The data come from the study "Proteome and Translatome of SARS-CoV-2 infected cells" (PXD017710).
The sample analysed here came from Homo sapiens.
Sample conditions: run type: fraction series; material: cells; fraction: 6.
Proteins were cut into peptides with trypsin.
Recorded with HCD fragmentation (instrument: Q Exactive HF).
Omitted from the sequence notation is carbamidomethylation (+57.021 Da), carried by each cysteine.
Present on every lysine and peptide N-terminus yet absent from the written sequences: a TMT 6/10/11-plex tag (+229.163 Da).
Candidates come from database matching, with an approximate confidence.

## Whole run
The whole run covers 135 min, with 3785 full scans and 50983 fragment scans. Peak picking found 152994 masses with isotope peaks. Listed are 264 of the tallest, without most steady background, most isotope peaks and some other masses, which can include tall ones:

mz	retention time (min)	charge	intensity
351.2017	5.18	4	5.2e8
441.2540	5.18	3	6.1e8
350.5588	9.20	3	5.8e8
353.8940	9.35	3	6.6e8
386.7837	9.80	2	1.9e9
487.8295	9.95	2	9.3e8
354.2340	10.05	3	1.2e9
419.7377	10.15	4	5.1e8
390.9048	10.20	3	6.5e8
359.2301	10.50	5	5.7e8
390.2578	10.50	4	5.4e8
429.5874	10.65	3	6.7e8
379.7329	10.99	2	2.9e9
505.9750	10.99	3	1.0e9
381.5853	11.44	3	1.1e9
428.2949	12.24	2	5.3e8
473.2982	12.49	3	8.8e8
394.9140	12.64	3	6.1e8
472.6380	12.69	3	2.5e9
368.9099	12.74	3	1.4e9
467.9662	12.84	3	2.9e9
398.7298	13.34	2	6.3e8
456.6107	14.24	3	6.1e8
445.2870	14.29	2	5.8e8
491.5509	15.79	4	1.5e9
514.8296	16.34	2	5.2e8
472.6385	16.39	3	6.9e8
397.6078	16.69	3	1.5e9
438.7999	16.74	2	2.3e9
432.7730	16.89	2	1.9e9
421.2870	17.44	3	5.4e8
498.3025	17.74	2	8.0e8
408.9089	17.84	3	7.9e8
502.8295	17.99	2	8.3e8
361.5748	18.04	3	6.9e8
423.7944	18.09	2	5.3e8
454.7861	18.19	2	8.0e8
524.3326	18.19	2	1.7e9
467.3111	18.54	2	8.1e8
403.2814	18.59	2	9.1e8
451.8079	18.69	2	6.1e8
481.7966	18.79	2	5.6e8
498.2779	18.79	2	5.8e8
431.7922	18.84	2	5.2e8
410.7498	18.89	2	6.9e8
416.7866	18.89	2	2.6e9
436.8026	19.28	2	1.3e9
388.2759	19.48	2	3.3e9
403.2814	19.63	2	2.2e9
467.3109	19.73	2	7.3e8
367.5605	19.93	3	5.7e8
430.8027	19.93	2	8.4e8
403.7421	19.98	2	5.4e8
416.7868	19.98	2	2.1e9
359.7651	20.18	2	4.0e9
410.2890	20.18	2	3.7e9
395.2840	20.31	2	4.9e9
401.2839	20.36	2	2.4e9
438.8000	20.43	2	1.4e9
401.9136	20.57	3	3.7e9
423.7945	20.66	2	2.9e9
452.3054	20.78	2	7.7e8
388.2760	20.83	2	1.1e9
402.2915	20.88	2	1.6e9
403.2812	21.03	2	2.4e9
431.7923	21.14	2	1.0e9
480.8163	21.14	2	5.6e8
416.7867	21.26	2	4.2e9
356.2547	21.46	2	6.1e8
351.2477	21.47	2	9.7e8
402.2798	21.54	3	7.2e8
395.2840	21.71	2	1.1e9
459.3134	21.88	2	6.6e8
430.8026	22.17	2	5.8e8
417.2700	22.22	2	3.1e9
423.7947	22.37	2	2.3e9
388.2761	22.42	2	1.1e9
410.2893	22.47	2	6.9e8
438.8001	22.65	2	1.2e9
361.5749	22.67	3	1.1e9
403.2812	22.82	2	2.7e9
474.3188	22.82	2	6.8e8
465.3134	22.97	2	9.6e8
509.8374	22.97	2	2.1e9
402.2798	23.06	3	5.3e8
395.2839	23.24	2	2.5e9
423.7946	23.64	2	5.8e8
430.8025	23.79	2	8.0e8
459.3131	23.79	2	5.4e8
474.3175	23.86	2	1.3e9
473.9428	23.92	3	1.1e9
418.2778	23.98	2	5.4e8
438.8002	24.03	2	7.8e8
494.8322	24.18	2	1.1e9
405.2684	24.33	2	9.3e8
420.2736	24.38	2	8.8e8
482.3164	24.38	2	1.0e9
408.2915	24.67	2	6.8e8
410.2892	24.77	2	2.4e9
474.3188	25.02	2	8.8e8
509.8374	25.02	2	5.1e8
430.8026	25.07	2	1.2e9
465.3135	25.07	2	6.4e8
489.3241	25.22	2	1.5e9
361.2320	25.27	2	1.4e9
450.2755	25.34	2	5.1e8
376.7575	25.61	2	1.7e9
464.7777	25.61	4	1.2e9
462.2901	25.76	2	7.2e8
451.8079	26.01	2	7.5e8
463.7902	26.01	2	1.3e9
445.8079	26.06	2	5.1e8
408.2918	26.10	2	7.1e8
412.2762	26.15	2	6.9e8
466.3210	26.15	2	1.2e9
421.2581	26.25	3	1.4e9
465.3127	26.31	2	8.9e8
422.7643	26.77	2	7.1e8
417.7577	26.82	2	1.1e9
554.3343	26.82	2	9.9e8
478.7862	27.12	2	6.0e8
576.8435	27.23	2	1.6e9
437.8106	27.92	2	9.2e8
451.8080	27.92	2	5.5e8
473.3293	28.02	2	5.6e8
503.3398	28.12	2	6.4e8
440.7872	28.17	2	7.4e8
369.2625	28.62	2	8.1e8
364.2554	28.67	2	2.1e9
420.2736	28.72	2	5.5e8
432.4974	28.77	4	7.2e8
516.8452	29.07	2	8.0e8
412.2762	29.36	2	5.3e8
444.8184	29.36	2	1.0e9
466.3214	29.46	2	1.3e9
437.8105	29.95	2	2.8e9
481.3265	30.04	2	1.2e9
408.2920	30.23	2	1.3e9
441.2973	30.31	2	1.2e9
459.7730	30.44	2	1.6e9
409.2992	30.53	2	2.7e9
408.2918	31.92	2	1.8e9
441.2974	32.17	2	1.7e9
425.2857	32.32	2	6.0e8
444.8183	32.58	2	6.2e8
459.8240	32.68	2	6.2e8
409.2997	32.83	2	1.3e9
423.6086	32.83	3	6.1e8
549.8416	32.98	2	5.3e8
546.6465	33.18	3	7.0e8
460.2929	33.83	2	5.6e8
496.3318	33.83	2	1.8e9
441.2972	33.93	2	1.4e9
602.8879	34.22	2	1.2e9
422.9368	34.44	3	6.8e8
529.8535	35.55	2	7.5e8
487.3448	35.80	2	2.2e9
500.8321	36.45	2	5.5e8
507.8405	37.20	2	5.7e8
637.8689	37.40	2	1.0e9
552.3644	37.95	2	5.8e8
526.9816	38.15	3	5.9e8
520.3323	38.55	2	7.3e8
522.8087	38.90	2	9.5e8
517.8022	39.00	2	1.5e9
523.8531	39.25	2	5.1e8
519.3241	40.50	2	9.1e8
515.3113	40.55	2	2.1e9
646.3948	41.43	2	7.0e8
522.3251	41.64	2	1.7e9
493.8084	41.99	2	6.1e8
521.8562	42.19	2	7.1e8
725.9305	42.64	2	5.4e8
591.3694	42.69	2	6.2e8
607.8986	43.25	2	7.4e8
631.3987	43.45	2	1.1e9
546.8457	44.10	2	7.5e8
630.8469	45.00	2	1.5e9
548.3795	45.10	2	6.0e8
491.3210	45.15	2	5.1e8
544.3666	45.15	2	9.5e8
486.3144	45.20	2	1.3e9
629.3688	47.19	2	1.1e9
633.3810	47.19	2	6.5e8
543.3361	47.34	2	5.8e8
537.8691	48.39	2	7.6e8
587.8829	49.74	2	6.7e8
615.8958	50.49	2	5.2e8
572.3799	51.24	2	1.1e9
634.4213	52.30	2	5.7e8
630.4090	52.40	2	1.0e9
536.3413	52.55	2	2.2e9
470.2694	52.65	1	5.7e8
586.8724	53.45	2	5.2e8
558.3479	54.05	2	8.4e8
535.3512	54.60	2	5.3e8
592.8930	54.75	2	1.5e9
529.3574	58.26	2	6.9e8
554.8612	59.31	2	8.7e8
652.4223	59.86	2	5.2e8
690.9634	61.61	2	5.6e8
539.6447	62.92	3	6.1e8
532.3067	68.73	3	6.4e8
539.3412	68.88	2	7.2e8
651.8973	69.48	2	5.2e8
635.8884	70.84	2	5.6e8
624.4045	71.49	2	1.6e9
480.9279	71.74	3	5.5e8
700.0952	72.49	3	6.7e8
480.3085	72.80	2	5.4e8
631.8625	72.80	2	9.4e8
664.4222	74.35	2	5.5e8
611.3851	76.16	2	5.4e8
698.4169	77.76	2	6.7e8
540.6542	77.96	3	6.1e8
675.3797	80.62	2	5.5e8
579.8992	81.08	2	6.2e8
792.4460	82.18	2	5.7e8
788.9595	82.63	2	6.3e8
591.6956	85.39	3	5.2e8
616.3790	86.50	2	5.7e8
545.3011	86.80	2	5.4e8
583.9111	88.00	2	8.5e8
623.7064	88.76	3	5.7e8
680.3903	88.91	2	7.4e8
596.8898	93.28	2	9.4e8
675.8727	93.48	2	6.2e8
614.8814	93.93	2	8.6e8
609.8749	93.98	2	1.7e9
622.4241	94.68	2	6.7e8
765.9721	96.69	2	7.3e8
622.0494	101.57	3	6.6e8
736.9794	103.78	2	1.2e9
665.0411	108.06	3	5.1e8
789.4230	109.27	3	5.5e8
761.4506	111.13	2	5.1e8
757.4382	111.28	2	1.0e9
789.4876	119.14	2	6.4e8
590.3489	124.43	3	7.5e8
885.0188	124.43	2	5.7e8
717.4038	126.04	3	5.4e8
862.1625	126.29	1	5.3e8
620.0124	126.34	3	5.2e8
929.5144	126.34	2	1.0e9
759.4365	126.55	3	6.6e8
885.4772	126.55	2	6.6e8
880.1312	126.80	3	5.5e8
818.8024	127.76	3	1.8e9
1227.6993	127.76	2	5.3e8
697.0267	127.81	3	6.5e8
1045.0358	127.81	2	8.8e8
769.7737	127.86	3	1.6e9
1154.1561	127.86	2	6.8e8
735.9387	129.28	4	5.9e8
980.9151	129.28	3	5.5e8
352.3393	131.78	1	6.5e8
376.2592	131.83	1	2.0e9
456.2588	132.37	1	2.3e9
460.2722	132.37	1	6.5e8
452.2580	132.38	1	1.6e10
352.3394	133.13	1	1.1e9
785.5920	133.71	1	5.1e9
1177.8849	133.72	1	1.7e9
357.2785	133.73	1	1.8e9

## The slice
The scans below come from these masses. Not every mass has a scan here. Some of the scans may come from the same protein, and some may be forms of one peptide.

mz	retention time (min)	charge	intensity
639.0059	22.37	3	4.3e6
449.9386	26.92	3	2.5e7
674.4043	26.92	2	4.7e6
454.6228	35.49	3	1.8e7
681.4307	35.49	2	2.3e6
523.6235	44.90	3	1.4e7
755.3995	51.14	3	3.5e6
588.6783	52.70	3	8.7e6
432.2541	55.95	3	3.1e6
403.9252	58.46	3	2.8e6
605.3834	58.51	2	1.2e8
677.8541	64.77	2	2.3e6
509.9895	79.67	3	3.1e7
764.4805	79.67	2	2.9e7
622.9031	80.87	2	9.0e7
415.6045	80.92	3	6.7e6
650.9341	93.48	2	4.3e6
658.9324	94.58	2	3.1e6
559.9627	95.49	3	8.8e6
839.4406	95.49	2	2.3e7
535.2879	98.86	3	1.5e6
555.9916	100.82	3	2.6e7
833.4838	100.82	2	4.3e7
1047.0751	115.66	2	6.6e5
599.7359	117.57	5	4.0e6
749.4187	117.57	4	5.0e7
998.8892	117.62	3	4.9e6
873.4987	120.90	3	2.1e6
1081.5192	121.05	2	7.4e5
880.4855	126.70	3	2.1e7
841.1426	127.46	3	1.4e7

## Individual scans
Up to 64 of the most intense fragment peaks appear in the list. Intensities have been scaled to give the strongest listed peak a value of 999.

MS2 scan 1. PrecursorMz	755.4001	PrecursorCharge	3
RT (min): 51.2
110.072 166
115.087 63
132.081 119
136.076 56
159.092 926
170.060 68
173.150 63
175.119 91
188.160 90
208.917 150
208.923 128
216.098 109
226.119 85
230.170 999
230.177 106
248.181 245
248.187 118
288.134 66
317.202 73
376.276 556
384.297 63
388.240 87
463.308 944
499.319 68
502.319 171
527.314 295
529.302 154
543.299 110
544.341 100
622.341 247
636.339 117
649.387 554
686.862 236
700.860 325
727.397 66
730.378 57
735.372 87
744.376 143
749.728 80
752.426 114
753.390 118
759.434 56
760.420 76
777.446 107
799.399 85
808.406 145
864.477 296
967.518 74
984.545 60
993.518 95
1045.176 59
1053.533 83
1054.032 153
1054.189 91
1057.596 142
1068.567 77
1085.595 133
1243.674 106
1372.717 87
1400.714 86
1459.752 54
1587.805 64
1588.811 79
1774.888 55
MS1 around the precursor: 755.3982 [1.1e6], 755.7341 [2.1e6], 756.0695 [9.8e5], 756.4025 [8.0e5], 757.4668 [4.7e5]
Possible sequences:
#1 SARPQTGGTWESQWSK, probability 0.99
From: Armadillo repeat-containing protein 10 (ARMC10, Q8N2F6)
Ion assignments: y1 +K 376.276 | y2 +S 463.308 | y3 +W 649.387 | y4 +Q 777.446 | y5 +S 864.477 | y6 +E 993.518 | b1 +S 317.202 | b2 +A 388.240 | b3 +R 544.341 | b8 984.545 | b9 +T 1085.595 | b9 2+ 543.299 | b10 2+ +W 636.339 | b11 +E 1400.714 | b11 2+ 700.860 | b12 2+ +S 744.376 | b13 2+ +Q 808.406 | y4-H2O 759.434 | y4-NH3 760.420 | b3-NH3 527.314 | b5-NH3 752.426 | b8-NH3 967.518 | b9-NH3 1068.567 | b12-H2O 2+ 735.372 | b13-H2O 2+ 799.399 | a9 1057.596 | a11 1372.717 | prec-NH3 3+ 749.728 | SQ internal 216.098 | PQ internal 226.119 | TW internal 288.134 | W immonium 159.092 | cleaved tag 230.170

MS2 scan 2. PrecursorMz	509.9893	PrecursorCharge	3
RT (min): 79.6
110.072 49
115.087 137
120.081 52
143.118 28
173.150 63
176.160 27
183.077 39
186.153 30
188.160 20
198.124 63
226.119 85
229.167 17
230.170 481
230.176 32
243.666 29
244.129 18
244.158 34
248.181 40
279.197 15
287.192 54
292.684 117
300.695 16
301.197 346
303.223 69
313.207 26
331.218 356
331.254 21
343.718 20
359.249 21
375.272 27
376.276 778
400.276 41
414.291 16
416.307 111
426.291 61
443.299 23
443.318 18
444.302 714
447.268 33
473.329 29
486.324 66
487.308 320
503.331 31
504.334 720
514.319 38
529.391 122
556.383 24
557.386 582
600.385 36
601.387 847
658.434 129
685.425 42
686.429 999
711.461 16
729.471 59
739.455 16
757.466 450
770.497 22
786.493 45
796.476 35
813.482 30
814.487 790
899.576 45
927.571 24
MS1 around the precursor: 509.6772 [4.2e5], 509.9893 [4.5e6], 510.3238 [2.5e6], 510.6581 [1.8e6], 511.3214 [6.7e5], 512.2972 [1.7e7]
Possible sequences:
#1 TLIEAGLPQK, probability 0.99
From: Heterogeneous nuclear ribonucleoprotein R (HNRNPR, O43390)
Ion assignments: y1 +K 376.276 | y2 +Q 504.334 | y3 +P 601.387 | y3 2+ 301.197 | b1 +T 331.218 | b2 +L 444.302 | b3 +I 557.386 | b4 +E 686.429 | b5 +A 757.466 | b6 +G 814.487 | b7 +L 927.571 | y1-NH3 359.249 | y2-H2O 486.324 | y2-NH3 487.308 | y2-NH3 2+ 244.158 | y3-NH3 2+ 292.684 | b2-H2O 426.291 | b5-H2O 739.455 | b6-H2O 796.476 | a1 303.223 | a2 416.307 | a3 529.391 | a4 658.434 | a5 729.471 | a6 786.493 | a7 899.576 | PQ-CO internal 198.124 | PQ internal 226.119 | cleaved tag 230.170

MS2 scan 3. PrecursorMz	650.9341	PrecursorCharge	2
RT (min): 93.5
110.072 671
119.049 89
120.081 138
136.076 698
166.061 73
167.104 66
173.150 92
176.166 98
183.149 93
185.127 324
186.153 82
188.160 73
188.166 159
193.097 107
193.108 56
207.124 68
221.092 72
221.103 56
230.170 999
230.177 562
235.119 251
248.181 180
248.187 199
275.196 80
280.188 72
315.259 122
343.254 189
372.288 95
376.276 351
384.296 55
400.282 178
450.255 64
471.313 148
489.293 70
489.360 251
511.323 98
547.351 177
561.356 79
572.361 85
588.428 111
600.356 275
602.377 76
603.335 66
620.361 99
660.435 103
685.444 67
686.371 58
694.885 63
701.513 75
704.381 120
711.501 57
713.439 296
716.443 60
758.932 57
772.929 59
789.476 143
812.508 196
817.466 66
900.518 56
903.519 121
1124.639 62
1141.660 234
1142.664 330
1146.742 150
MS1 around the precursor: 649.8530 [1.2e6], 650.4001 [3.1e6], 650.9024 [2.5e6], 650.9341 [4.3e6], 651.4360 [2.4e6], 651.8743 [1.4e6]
Possible sequences:
#1 LQELVLK, probability 0.99
From: E3 ubiquitin-protein ligase HECTD1 (HECTD1, Q9ULT8)
Ion assignments: y1 +K 376.276 | y2 +L 489.360 | y3 +V 588.428 | y4 +L 701.513 | b1 +L 343.254 | b2 +Q 471.313 | b3 +E 600.356 | b4 +L 713.439 | b5 +V 812.508 | a1 315.259 | a3 572.361 | a4 685.444 | cleaved tag 230.170

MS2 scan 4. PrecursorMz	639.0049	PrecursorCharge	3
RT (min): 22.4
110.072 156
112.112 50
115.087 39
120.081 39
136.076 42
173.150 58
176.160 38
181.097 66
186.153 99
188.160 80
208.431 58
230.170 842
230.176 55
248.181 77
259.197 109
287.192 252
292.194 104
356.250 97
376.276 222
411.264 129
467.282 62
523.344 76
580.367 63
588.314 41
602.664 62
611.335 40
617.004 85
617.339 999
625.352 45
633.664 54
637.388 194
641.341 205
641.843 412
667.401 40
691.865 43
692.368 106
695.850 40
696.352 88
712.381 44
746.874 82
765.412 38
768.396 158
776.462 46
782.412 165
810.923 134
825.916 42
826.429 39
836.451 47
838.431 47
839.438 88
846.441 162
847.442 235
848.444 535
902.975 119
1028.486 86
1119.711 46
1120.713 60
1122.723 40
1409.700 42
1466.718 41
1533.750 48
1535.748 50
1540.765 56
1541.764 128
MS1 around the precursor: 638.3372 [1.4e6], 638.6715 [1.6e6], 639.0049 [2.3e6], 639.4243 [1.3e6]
Possible sequences: unknown

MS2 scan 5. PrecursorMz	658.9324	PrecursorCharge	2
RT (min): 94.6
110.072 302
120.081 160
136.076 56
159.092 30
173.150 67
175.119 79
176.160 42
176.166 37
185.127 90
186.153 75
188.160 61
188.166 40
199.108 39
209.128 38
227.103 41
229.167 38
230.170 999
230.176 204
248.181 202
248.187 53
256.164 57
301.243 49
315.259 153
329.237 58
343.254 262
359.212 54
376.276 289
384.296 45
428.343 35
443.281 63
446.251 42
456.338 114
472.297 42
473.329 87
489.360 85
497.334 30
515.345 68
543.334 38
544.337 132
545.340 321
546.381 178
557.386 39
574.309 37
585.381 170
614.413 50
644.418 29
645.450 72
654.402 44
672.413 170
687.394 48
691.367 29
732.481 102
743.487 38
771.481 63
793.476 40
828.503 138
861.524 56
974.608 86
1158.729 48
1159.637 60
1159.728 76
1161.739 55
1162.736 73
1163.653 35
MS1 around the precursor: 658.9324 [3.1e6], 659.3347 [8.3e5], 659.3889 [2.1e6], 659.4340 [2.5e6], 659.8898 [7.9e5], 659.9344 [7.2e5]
Possible sequences:
#1 LLESVGLK, probability 0.90
Ion assignments: y1 +K 376.276 | y2 +L 489.360 | y3 +G 546.381 | y4 +V 645.450 | y5 +S 732.481 | y6 +E 861.524 | y7 +L 974.608 | b1 +L 343.254 | b2 +L 456.338 | b3 +E 585.381 | b4 +S 672.413 | b5 +V 771.481 | b6 +G 828.503 | b4-H2O 654.402 | a1 315.259 | a2 428.343 | a3 557.386 | a4 644.418 | a5 743.487 | cleaved tag 230.170

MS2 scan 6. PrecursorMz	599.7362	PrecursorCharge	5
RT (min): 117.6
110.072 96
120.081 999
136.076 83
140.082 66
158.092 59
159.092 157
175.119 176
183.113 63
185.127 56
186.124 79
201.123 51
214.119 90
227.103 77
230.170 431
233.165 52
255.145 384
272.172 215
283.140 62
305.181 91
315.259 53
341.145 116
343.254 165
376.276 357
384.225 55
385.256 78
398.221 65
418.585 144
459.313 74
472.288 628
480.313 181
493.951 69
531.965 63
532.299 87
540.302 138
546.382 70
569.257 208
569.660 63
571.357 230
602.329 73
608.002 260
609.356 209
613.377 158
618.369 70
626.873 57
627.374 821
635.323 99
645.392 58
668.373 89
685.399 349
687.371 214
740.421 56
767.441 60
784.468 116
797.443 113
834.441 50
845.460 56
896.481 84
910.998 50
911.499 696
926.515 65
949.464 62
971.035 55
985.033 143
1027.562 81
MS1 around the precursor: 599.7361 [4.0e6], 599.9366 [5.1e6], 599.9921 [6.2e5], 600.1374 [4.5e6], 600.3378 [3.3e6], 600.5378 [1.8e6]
Possible sequences:
#1 LHEWTKPENLDFIEVNVSLPR, probability 0.99
From: Leukocyte elastase inhibitor (SERPINB1, P30740)
Ion assignments: y1 +R 175.119 | y2 +P 272.172 | y3 +L 385.256 | y4 +S 472.288 | y5 +V 571.357 | y6 +N 685.399 | y7 +V 784.468 | b1 +L 343.254 | b2 +H 480.313 | b3 +E 609.356 | b3 2+ 305.181 | b4 2+ +W 398.221 | b5 +T 896.481 | b6 2+ +K 627.374 | b6 3+ 418.585 | b8 2+ +PE 740.421 | b8 3+ 493.951 | b9 2+ +N 797.443 | b9 3+ 531.965 | b10 3+ +L 569.660 | b11 2+ +D 911.499 | b11 3+ 608.002 | b12 2+ +F 985.033 | y1-NH3 158.092 | y2-NH3 255.145 | y6-NH3 668.373 | y7-NH3 767.441 | y7-NH3 2+ 384.225 | b6-H2O 2+ 618.369 | a1 315.259 | SL-H2O internal 183.113 | VN-CO internal 186.124 | SL internal 201.123 | VN internal 214.119 | PE internal 227.103 | PEN internal 341.145 | TK internal 459.313 | PENLD internal 569.257 | WTK internal 645.392 | H immonium 110.072 | F immonium 120.081 | W immonium 159.092 | cleaved tag 230.170 | b9 3+ isotope 532.299

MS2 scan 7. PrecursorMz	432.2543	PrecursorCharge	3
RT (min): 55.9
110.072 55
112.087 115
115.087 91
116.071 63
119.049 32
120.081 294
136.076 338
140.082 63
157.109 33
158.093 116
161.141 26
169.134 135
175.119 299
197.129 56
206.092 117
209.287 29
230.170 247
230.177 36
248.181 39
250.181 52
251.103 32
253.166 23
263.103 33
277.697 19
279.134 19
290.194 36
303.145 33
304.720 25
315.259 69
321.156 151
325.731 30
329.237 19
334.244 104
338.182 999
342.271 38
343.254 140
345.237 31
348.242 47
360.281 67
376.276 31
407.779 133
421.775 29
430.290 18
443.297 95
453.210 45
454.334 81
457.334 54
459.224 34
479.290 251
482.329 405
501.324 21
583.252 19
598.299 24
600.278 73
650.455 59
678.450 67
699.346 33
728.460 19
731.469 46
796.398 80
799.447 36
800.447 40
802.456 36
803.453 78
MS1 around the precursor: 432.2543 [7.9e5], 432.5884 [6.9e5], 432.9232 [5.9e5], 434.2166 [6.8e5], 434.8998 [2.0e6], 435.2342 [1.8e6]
Possible sequences:
#1 IRPVFDYR, probability 0.99
From: Cap-specific mRNA (nucleoside-2'-O-)-methyltransferase 1 (CMTR1, Q8N1G2)
Ion assignments: y1 +R 175.119 | y2 +Y 338.182 | y3 +D 453.210 | y4 +F 600.278 | y5 +V 699.346 | y6 +P 796.398 | b1 +I 343.254 | b2 2+ +R 250.181 | b4 2+ +PV 348.242 | b5 2+ +F 421.775 | b6 2+ +D 479.290 | y1-H2O 157.109 | y1-NH3 158.093 | y2-NH3 321.156 | y4-NH3 583.252 | b2-NH3 482.329 | b3-NH3 2+ 290.194 | b4-NH3 678.450 | a1 315.259 | PV-CO internal 169.134 | PV internal 197.129 | FD internal 263.103 | PVFD internal 459.224 | R-NH3 immonium 112.087 | F immonium 120.081 | Y immonium 136.076 | cleaved tag 230.170

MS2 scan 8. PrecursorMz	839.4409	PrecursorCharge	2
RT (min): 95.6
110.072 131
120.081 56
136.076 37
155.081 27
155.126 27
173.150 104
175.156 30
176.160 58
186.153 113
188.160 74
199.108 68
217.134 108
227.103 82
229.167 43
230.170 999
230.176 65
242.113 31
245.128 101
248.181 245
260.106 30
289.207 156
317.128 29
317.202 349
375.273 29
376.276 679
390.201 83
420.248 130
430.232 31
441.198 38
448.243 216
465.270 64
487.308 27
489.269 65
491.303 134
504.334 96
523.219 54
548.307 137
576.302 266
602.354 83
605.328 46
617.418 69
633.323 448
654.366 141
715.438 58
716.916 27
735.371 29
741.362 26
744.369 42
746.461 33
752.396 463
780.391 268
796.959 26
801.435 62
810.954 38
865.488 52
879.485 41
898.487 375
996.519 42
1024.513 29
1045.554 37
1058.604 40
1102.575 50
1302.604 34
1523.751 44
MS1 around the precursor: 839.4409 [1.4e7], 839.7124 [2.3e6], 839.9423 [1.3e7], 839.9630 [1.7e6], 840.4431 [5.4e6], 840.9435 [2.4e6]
Possible sequences:
#1 SMQGFPFYDK, probability 0.99
From: U1 small nuclear ribonucleoprotein A (SNRPA, P09012)
Ion assignments: y1 +K 376.276 | y2 +D 491.303 | y3 +Y 654.366 | y4 +F 801.435 | y5 +P 898.487 | y6 +F 1045.554 | y7 +G 1102.575 | b1 +S 317.202 | b2 +M 448.243 | b3 +Q 576.302 | b4 +G 633.323 | b5 +F 780.391 | b7 +PF 1024.513 | b9 +YD 1302.604 | b2-H2O 430.232 | a1 289.207 | a2 420.248 | a3 548.307 | a4 605.328 | a5 752.396 | a7 996.519 | FP-CO internal 217.134 | FP internal 245.128 | MQ internal 260.106 | MQG internal 317.128 | PFYD internal 523.219 | F immonium 120.081 | Y immonium 136.076 | cleaved tag 230.170

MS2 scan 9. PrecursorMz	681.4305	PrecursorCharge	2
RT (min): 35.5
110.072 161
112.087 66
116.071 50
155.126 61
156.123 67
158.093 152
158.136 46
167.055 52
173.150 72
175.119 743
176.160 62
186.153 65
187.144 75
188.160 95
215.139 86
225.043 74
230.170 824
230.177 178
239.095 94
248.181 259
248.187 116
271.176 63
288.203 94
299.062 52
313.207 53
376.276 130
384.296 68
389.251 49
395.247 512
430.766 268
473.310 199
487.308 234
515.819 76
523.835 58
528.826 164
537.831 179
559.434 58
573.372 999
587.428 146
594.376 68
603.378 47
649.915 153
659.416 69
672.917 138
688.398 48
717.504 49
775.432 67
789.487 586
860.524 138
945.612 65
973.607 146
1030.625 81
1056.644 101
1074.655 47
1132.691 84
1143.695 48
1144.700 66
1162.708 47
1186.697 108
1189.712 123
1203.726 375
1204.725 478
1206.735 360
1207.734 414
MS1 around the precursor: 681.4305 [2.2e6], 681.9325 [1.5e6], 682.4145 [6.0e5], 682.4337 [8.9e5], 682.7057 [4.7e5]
Possible sequences:
#1 KSDALTLR, probability 0.99
From: V-type proton ATPase subunit D (ATP6V1D, Q9Y5K8)
Ion assignments: y1 +R 175.119 | y2 +L 288.203 | y3 +T 389.251 | y5 +AL 573.372 | y6 +D 688.398 | y7 +S 775.432 | b1 +K 587.428 | b3 +SD 789.487 | b4 +A 860.524 | b4 2+ 430.766 | b5 +L 973.607 | b5 2+ 487.308 | b6 +T 1074.655 | b6 2+ 537.831 | b7 2+ +L 594.376 | y1-NH3 158.093 | y2-NH3 271.176 | b6-H2O 1056.644 | b6-H2O 2+ 528.826 | a1 559.434 | a5 945.612 | prec-NH3 2+ 672.917 | LT-CO internal 187.144 | LT internal 215.139 | R-NH3 immonium 112.087 | cleaved tag 230.170

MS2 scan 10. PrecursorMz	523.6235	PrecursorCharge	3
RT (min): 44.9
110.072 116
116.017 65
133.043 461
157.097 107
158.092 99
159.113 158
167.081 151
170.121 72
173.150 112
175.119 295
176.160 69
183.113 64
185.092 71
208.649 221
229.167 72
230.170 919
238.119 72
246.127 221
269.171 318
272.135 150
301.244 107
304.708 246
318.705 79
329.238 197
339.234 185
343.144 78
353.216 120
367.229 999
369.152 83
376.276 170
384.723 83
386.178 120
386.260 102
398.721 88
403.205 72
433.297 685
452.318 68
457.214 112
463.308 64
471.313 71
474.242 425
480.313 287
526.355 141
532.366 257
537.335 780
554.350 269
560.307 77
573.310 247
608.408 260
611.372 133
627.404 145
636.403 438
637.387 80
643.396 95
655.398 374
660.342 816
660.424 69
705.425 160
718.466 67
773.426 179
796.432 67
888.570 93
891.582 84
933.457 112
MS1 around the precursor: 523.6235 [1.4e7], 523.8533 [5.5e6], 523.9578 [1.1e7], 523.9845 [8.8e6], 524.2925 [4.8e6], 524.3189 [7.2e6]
Possible sequences:
#1 HLGVCISVANNR, probability 0.60
#2 HIGVCISVANNR, probability 0.40
The sequence fits with Ile and with Leu.
From: Heterogeneous nuclear ribonucleoprotein R (HNRNPR, O43390) (or a close relative)
Ion assignments for the leading candidate: y1 +R 175.119 | y3 +NN 403.205 | y4 +A 474.242 | y5 +V 573.310 | y6 +S 660.342 | y7 +I 773.426 | y8 +C 933.457 | b1 +H 367.229 | b2 +L 480.313 | b3 +G 537.335 | b3 2+ 269.171 | b4 +V 636.403 | b4 2+ 318.705 | b5 +C 796.432 | b5 2+ 398.721 | y1-NH3 158.092 | y2-NH3 272.135 | y3-NH3 386.178 | y4-NH3 457.214 | a1 339.234 | a2 452.318 | a4 608.408 | GV internal 157.097 | H immonium 110.072 | C(cam) immonium 133.043 | cleaved tag 230.170
Further peaks fit a co-eluting peptide: VGPATPSAQVGK [z=3] - y1 376.276 | b2 386.260 | y2 433.297 | y3 532.366 | b4 554.350 | b5 655.398 | y4 660.424

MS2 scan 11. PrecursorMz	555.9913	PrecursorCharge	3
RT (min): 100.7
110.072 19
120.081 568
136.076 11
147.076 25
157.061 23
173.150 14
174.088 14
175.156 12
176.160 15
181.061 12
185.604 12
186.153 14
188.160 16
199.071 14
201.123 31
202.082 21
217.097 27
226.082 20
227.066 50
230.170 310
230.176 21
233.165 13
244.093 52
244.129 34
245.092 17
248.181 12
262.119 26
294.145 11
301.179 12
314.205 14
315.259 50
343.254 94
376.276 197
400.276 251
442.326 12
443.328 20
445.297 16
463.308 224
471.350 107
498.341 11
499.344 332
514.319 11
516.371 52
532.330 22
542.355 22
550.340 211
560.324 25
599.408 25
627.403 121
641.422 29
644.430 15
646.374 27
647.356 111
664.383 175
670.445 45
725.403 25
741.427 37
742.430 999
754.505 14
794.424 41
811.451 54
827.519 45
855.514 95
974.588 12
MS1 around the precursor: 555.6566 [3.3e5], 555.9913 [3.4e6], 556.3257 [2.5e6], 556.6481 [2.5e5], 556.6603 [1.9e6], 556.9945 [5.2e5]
Possible sequences:
#1 LGVQDLFNSSK, probability 0.99
From: Leukocyte elastase inhibitor (SERPINB1, P30740)
Ion assignments: y1 +K 376.276 | y2 +S 463.308 | y3 +S 550.340 | y4 +N 664.383 | y5 +F 811.451 | b1 +L 343.254 | b2 +G 400.276 | b3 +V 499.344 | b4 +Q 627.403 | b5 +D 742.430 | b6 +L 855.514 | y2-H2O 445.297 | y3-H2O 532.330 | y4-H2O 646.374 | y4-NH3 647.356 | y5-NH3 794.424 | b5-NH3 725.403 | a1 315.259 | a3 471.350 | a4 599.408 | a6 827.519 | NS-CO internal 174.088 | NS internal 202.082 | QD internal 244.093 | FN internal 262.119 | F immonium 120.081 | cleaved tag 230.170

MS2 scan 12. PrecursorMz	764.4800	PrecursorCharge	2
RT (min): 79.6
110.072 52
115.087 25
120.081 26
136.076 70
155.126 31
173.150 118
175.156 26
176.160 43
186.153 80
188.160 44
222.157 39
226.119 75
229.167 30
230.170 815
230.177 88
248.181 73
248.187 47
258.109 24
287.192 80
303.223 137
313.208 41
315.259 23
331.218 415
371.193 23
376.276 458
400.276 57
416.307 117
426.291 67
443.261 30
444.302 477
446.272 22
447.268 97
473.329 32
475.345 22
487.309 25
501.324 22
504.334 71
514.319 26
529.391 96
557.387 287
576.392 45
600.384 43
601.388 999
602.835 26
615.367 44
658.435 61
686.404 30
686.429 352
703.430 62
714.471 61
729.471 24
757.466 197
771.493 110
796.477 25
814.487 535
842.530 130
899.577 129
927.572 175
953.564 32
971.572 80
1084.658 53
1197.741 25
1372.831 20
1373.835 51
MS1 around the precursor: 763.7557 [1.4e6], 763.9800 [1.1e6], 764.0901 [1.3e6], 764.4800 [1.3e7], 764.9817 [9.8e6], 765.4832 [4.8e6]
Same neutral mass as scan 2, at another charge and at about the same time. Recurring here: that scan's b3, b4, b5, b6, b7, y1, y2 and y3.
Possible sequences:
#1 TLIEAGLPQK, probability 0.99
From: Heterogeneous nuclear ribonucleoprotein R (HNRNPR, O43390)
Ion assignments: y1 +K 376.276 | y2 +Q 504.334 | y3 +P 601.388 | y4 +L 714.471 | y5 +G 771.493 | y6 +A 842.530 | y7 +E 971.572 | y8 +I 1084.658 | y9 +L 1197.741 | b1 +T 331.218 | b2 +L 444.302 | b3 +I 557.387 | b4 +E 686.429 | b5 +A 757.466 | b6 +G 814.487 | b7 +L 927.572 | y2-NH3 487.309 | y7-H2O 953.564 | b2-H2O 426.291 | b6-H2O 796.477 | a1 303.223 | a2 416.307 | a3 529.391 | a4 658.435 | a5 729.471 | a7 899.577 | PQ internal 226.119 | EAG internal 258.109 | IEAG internal 371.193 | cleaved tag 230.170

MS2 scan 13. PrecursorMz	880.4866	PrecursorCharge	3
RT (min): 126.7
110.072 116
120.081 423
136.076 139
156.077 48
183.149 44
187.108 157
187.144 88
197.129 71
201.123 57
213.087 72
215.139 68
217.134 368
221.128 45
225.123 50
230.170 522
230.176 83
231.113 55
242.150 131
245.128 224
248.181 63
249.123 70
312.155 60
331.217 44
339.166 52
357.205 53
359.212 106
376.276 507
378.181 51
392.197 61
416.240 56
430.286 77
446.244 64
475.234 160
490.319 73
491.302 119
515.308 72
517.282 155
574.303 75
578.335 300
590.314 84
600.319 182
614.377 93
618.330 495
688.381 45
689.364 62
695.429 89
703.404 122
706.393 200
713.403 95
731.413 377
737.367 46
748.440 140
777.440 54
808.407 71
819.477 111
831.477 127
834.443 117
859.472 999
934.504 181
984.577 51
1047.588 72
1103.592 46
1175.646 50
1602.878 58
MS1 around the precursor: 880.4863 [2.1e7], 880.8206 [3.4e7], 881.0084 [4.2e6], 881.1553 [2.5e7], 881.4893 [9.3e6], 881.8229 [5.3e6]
Possible sequences:
#1 ESATLQPFFTLQLDIQSDK, probability 0.99
From: Ubiquitin carboxyl-terminal hydrolase 10 (USP10, Q14694)
Ion assignments: y1 +K 376.276 | y2 +D 491.302 | y3 +S 578.335 | y4 +Q 706.393 | y5 +I 819.477 | y6 +D 934.504 | y7 +L 1047.588 | y8 +Q 1175.646 | b1 +E 359.212 | b2 +S 446.244 | b3 +A 517.282 | b4 +T 618.330 | b5 +L 731.413 | b6 +Q 859.472 | b8 +PF 1103.592 | y4-H2O 688.381 | y4-NH3 689.364 | b4-H2O 600.319 | b5-H2O 713.403 | a1 331.217 | a6 831.477 | TL-CO internal 187.144 | TL-H2O internal 197.129 | TL internal 215.139 | PF-CO internal 217.134 | FT-CO internal 221.128 | FT-H2O internal 231.113 | LQ internal 242.150 | PF internal 245.128 | FT internal 249.123 | PFF internal 392.197 | F immonium 120.081 | cleaved tag 230.170

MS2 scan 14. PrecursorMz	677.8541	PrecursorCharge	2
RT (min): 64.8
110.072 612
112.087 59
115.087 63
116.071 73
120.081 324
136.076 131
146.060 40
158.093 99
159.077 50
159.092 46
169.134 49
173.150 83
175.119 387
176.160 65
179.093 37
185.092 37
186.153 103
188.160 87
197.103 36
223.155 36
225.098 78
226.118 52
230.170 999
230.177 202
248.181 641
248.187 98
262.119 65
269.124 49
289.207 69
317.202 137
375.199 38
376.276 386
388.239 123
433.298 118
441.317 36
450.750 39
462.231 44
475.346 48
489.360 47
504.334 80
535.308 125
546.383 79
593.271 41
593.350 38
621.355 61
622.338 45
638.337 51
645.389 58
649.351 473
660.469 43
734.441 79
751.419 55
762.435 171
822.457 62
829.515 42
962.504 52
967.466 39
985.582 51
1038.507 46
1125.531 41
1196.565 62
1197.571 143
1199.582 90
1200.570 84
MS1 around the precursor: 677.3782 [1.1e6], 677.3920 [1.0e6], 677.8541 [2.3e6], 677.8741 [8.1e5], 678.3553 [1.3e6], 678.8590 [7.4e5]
Possible sequences:
#1 SAFNIMSAER, probability 0.99
From: Oxysterol-binding protein-related protein 3 (OSBPL3, Q9H4L5)
Ion assignments: y1 +R 175.119 | y3 +AE 375.199 | y4 +S 462.231 | y5 +M 593.271 | y8 +FNI 967.466 | y9 +A 1038.507 | b1 +S 317.202 | b2 +A 388.239 | b3 +F 535.308 | b4 +N 649.351 | b5 +I 762.435 | y1-NH3 158.093 | b7-H2O 962.504 | a1 289.207 | a4 621.355 | a5 734.441 | R-NH3 immonium 112.087 | F immonium 120.081 | cleaved tag 230.170

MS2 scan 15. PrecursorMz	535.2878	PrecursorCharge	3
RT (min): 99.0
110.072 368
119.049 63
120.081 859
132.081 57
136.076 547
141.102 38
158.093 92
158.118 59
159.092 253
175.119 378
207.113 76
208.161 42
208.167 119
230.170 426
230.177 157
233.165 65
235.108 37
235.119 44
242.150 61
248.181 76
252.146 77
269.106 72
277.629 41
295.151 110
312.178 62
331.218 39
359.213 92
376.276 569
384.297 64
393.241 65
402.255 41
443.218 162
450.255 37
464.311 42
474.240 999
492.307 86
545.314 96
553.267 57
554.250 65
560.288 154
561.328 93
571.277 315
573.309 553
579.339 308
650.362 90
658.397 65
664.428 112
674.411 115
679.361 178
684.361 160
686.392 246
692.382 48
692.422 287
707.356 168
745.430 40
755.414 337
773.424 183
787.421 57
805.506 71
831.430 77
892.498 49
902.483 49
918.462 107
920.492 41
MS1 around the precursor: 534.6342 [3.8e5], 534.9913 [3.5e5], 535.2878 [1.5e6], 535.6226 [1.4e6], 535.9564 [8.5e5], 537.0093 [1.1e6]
Possible sequences:
#1 EDVLSFIQMHR, probability 0.99
From: Cap-specific mRNA (nucleoside-2'-O-)-methyltransferase 1 (CMTR1, Q8N1G2)
Ion assignments: y1 +R 175.119 | y2 +H 312.178 | y3 +M 443.218 | y4 +Q 571.277 | y5 +I 684.361 | y6 +F 831.430 | y7 +S 918.462 | b1 +E 359.213 | b2 +D 474.240 | b3 +V 573.309 | b4 +L 686.392 | b5 +S 773.424 | b6 +F 920.492 | y1-NH3 158.093 | y2-NH3 295.151 | y4-H2O 553.267 | y4-NH3 554.250 | y4-NH3 2+ 277.629 | b5-H2O 755.414 | b6-H2O 902.483 | a1 331.218 | a3 545.314 | a4 658.397 | a5 745.430 | a6 892.498 | SF-CO internal 207.113 | SF internal 235.108 | IQ internal 242.150 | MH internal 269.106 | H immonium 110.072 | F immonium 120.081 | cleaved tag 230.170

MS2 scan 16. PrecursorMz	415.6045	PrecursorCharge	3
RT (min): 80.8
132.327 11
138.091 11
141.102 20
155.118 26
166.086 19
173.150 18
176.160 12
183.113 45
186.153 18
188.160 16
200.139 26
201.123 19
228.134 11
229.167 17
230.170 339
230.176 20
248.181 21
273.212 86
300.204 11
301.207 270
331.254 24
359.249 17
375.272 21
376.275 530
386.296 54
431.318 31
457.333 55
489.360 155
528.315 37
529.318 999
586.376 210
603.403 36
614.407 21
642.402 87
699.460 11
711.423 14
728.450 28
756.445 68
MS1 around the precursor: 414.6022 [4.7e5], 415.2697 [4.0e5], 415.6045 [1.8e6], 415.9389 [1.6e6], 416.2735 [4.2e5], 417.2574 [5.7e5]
Possible sequences:
#1 ALDLNLK, probability 0.90
#2 ALDINIK, probability 0.05
The sequence fits with Ile and with Leu.
From: Cytochrome b-c1 complex subunit 7 (UQCRB, P14927) (or a close relative)
Ion assignments for the leading candidate: y1 +K 376.275 | y2 +L 489.360 | y3 +N 603.403 | b1 +A 301.207 | b3 +LD 529.318 | b4 +L 642.402 | b5 +N 756.445 | y1-NH3 359.249 | y3-NH3 586.376 | y4-NH3 699.460 | a1 273.212 | a2 386.296 | a4 614.407 | a5 728.450 | LN-CO internal 200.139 | LN internal 228.134 | cleaved tag 230.170

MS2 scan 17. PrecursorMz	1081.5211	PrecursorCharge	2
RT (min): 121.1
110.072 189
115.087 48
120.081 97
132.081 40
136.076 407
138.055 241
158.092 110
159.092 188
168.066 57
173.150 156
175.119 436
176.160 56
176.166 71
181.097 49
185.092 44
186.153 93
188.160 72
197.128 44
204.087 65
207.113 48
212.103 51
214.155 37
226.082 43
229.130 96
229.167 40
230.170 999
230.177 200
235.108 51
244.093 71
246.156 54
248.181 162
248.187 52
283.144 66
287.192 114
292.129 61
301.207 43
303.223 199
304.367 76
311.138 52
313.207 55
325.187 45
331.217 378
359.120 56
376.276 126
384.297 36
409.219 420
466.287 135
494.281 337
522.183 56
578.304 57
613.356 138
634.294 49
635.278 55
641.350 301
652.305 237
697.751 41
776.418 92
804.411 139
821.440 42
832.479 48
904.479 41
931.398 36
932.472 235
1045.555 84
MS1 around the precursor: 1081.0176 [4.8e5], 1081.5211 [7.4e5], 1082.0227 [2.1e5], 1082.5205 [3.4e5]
Possible sequences: unknown

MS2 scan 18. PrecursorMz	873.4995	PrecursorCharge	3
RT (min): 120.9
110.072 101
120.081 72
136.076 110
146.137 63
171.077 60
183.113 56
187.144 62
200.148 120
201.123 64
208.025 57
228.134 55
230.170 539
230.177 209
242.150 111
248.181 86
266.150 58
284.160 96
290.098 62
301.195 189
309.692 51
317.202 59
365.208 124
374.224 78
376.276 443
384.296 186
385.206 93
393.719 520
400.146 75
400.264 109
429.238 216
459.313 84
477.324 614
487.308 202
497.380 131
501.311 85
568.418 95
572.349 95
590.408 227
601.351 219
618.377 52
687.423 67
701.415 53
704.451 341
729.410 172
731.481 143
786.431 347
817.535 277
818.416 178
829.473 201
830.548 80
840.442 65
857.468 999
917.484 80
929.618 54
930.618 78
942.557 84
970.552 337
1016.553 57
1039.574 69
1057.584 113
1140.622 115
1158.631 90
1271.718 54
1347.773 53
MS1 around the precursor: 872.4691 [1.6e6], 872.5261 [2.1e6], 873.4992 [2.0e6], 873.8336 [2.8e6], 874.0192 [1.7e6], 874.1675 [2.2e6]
Possible sequences:
#1 SGLNQGAISTLQSSDILNLTK, probability 0.99
From: E3 ubiquitin-protein ligase HECTD1 (HECTD1, Q9ULT8)
Ion assignments: y1 +K 376.276 | y2 +T 477.324 | y3 +L 590.408 | y4 +N 704.451 | y5 +L 817.535 | y6 +I 930.618 | y10 1347.773 | b1 +S 317.202 | b2 +G 374.224 | b3 +L 487.308 | b4 +N 601.351 | b5 +Q 729.410 | b6 +G 786.431 | b7 +A 857.468 | b8 +I 970.552 | b9 +S 1057.584 | b10 +T 1158.631 | b11 +L 1271.718 | y4-NH3 687.423 | y5-H2O 2+ 400.264 | b7-NH3 840.442 | b9-H2O 1039.574 | b10-H2O 1140.622 | a3 459.313 | a5 701.415 | a7 829.473 | a8 942.557 | IS-H2O internal 183.113 | IS internal 201.123 | LN internal 228.134 | LQ internal 242.150 | SSD internal 290.098 | SDIL internal 429.238 | cleaved tag 230.170

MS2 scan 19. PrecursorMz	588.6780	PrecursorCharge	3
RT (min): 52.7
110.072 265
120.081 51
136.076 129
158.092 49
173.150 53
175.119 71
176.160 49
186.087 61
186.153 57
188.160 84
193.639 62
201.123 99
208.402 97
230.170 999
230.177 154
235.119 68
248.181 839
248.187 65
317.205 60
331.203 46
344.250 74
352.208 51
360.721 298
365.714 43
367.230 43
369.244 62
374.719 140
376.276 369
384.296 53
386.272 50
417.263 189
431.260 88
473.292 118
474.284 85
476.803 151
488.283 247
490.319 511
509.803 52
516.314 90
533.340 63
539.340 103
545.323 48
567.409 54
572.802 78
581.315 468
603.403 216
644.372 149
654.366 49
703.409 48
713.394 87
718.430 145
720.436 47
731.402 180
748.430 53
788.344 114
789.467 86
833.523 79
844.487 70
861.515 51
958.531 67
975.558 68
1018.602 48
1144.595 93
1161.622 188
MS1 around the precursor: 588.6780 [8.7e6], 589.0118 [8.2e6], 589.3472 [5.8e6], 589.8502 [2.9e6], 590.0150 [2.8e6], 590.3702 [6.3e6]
Possible sequences:
#1 RFQSLNADINK, probability 0.99
From: Leukocyte elastase inhibitor (SERPINB1, P30740)
Ion assignments: y1 +K 376.276 | y2 +N 490.319 | y3 +I 603.403 | y4 +D 718.430 | y5 +A 789.467 | b1 +R 386.272 | b1 2+ 193.639 | b2 +F 533.340 | b3 2+ +Q 331.203 | b4 +S 748.430 | b4 2+ 374.719 | b5 +L 861.515 | b5 2+ 431.260 | b6 +N 975.558 | b6 2+ 488.283 | b8 +AD 1161.622 | b8 2+ 581.315 | y2-NH3 473.292 | b2-NH3 516.314 | b3-NH3 644.372 | b4-NH3 731.402 | b4-H2O 2+ 365.714 | b5-NH3 844.487 | b6-NH3 958.531 | b8-NH3 1144.595 | b8-NH3 2+ 572.802 | a4 720.436 | a5 833.523 | NA-CO internal 158.092 | NA internal 186.087 | SL internal 201.123 | F immonium 120.081 | cleaved tag 230.170

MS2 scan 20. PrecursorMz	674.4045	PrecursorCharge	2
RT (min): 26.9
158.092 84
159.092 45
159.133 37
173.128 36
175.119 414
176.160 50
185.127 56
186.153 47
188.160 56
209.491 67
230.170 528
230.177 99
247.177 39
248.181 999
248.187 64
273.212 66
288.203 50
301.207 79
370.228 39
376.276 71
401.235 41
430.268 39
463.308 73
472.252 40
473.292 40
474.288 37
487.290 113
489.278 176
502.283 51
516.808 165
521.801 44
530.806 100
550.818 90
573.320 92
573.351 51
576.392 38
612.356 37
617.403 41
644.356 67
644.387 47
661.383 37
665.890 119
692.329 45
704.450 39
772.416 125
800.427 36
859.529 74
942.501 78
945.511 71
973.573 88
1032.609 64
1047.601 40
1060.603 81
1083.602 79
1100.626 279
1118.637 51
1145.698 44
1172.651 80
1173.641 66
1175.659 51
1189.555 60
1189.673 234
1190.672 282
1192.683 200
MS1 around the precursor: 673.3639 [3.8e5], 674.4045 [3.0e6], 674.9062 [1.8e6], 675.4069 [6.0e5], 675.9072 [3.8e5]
Possible sequences:
#1 GNTAAQLSK, probability 0.90
From: Leukocyte elastase inhibitor (SERPINB1, P30740)
Ion assignments: y1 +K 376.276 | y2 +S 463.308 | y3 +L 576.392 | y4 +Q 704.450 | y7 2+ +TAA 474.288 | b2 +GN 401.235 | b3 +T 502.283 | b4 +A 573.320 | b5 +A 644.356 | b6 +Q 772.416 | prec-NH3 2+ 665.890 | cleaved tag 230.170

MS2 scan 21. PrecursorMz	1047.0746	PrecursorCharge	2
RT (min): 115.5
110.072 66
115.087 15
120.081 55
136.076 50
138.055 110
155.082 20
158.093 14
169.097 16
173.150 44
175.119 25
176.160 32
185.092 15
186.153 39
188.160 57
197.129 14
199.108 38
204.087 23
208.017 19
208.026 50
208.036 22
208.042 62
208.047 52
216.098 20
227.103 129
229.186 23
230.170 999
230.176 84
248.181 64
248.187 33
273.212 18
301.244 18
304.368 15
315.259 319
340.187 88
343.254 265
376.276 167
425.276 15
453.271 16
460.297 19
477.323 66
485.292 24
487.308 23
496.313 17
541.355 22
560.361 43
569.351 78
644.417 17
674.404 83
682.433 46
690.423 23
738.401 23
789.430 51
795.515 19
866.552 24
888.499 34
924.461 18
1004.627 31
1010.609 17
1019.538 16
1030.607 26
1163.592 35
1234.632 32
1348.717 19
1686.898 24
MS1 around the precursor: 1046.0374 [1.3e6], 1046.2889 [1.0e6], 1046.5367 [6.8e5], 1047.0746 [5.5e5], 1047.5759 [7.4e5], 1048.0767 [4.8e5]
Possible sequences:
#1 IPELLASGMVDNM(ox)TK, probability 0.95
From: Leukocyte elastase inhibitor (SERPINB1, P30740)
Ion assignments: y1 +K 376.276 | y2 +T 477.323 | y4 +NM(ox) 738.401 | b1 +I 343.254 | b3 +PE 569.351 | b4 +L 682.433 | b5 +L 795.515 | b6 +A 866.552 | b8 +SG 1010.609 | y2-NH3 460.297 | y3-CH4SO 560.361 | y4-CH4SO 674.404 | y5-CH4SO 789.430 | y6-CH4SO 888.499 | y7-CH4SO 1019.538 | y9-CH4SO 1163.592 | y10-CH4SO 1234.632 | y14-CH4SO 1686.898 | a1 315.259 | a3 541.355 | ASG internal 216.098 | PEL internal 340.187 | PELL internal 453.271 | cleaved tag 230.170

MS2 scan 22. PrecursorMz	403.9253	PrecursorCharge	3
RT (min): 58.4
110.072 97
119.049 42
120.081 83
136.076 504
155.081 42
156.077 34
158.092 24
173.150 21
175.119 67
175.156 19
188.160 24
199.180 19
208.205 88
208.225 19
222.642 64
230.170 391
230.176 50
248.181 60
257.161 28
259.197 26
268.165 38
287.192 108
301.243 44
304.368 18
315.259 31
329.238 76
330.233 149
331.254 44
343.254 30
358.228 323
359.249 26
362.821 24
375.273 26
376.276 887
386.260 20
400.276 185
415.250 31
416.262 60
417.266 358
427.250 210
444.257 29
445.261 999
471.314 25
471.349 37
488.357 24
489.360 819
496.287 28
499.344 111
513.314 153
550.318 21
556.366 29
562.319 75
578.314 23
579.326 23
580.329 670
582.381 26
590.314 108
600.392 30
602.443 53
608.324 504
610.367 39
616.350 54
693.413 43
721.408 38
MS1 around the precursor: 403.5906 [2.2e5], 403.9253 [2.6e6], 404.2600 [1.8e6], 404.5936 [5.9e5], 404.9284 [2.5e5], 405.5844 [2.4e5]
Possible sequences:
#1 GASYILK, probability 0.98
From: Leukocyte elastase inhibitor (SERPINB1, P30740)
Ion assignments: y1 +K 376.276 | y2 +L 489.360 | y3 +I 602.443 | b1 +G 287.192 | b2 +A 358.228 | b3 +S 445.261 | b4 +Y 608.324 | b5 +I 721.408 | y1-NH3 359.249 | y2-H2O 471.349 | b3-H2O 427.250 | b4-H2O 590.314 | a1 259.197 | a2 330.233 | a3 417.266 | a4 580.329 | a5 693.413 | Y immonium 136.076 | cleaved tag 230.170

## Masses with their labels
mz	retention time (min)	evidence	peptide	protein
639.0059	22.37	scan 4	unknown	-
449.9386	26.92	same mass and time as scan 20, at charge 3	GNTAAQLSK	SERPINB1
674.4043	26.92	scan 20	GNTAAQLSK	SERPINB1
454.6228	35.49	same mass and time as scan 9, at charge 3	KSDALTLR	ATP6V1D
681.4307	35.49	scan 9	KSDALTLR	ATP6V1D
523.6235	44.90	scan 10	HLGVCISVANNR (I or L uncertain)	HNRNPR (or a close relative)
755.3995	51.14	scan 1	SARPQTGGTWESQWSK	ARMC10
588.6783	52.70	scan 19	RFQSLNADINK	SERPINB1
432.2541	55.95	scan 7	IRPVFDYR	CMTR1
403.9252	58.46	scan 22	GASYILK	SERPINB1
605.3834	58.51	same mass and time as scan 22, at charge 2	GASYILK	SERPINB1
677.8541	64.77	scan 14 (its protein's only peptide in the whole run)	SAFNIMSAER	OSBPL3 (rests on one peptide)
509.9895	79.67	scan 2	TLIEAGLPQK	HNRNPR
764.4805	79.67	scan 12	TLIEAGLPQK	HNRNPR
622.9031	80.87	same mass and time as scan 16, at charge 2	ALDLNLK	UQCRB (or a close relative)
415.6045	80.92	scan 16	ALDLNLK	UQCRB (or a close relative)
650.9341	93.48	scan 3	LQELVLK	HECTD1
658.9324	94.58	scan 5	LLESVGLK	-
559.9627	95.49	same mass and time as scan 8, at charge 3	SMQGFPFYDK	SNRPA
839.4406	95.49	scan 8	SMQGFPFYDK	SNRPA
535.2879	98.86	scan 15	EDVLSFIQMHR	CMTR1
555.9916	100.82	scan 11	LGVQDLFNSSK	SERPINB1
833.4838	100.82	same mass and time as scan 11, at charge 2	LGVQDLFNSSK	SERPINB1
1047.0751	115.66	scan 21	IPELLASGMVDNM(ox)TK	SERPINB1
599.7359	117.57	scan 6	LHEWTKPENLDFIEVNVSLPR	SERPINB1
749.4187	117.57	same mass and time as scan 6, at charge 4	LHEWTKPENLDFIEVNVSLPR	SERPINB1
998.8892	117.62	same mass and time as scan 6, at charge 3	LHEWTKPENLDFIEVNVSLPR	SERPINB1
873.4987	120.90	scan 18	SGLNQGAISTLQSSDILNLTK	HECTD1
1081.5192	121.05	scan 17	unknown	-
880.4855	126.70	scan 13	ESATLQPFFTLQLDIQSDK	USP10
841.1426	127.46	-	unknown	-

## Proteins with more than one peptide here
- Scans 2, 10 and 12: 2 peptides of Heterogeneous nuclear ribonucleoprotein R (HNRNPR, O43390). These scans cover residues 32-41 and 236-247 of its 633 residues. 1 of the peptides could also come from a close relative.
- Scans 3 and 18: 2 peptides of E3 ubiquitin-protein ligase HECTD1 (HECTD1, Q9ULT8). These scans cover residues 1961-1981 and 2388-2394 of its 2610 residues.
- Scans 6, 11, 19, 20, 21 and 22: 6 peptides of Leukocyte elastase inhibitor (SERPINB1, P30740). These scans cover residues 48-56, 69-79, 81-87, 144-158, 255-275 and 291-301 of its 379 residues.
- Scans 7 and 15: 2 peptides of Cap-specific mRNA (nucleoside-2'-O-)-methyltransferase 1 (CMTR1, Q8N1G2). These scans cover residues 585-592 and 824-834 of its 835 residues.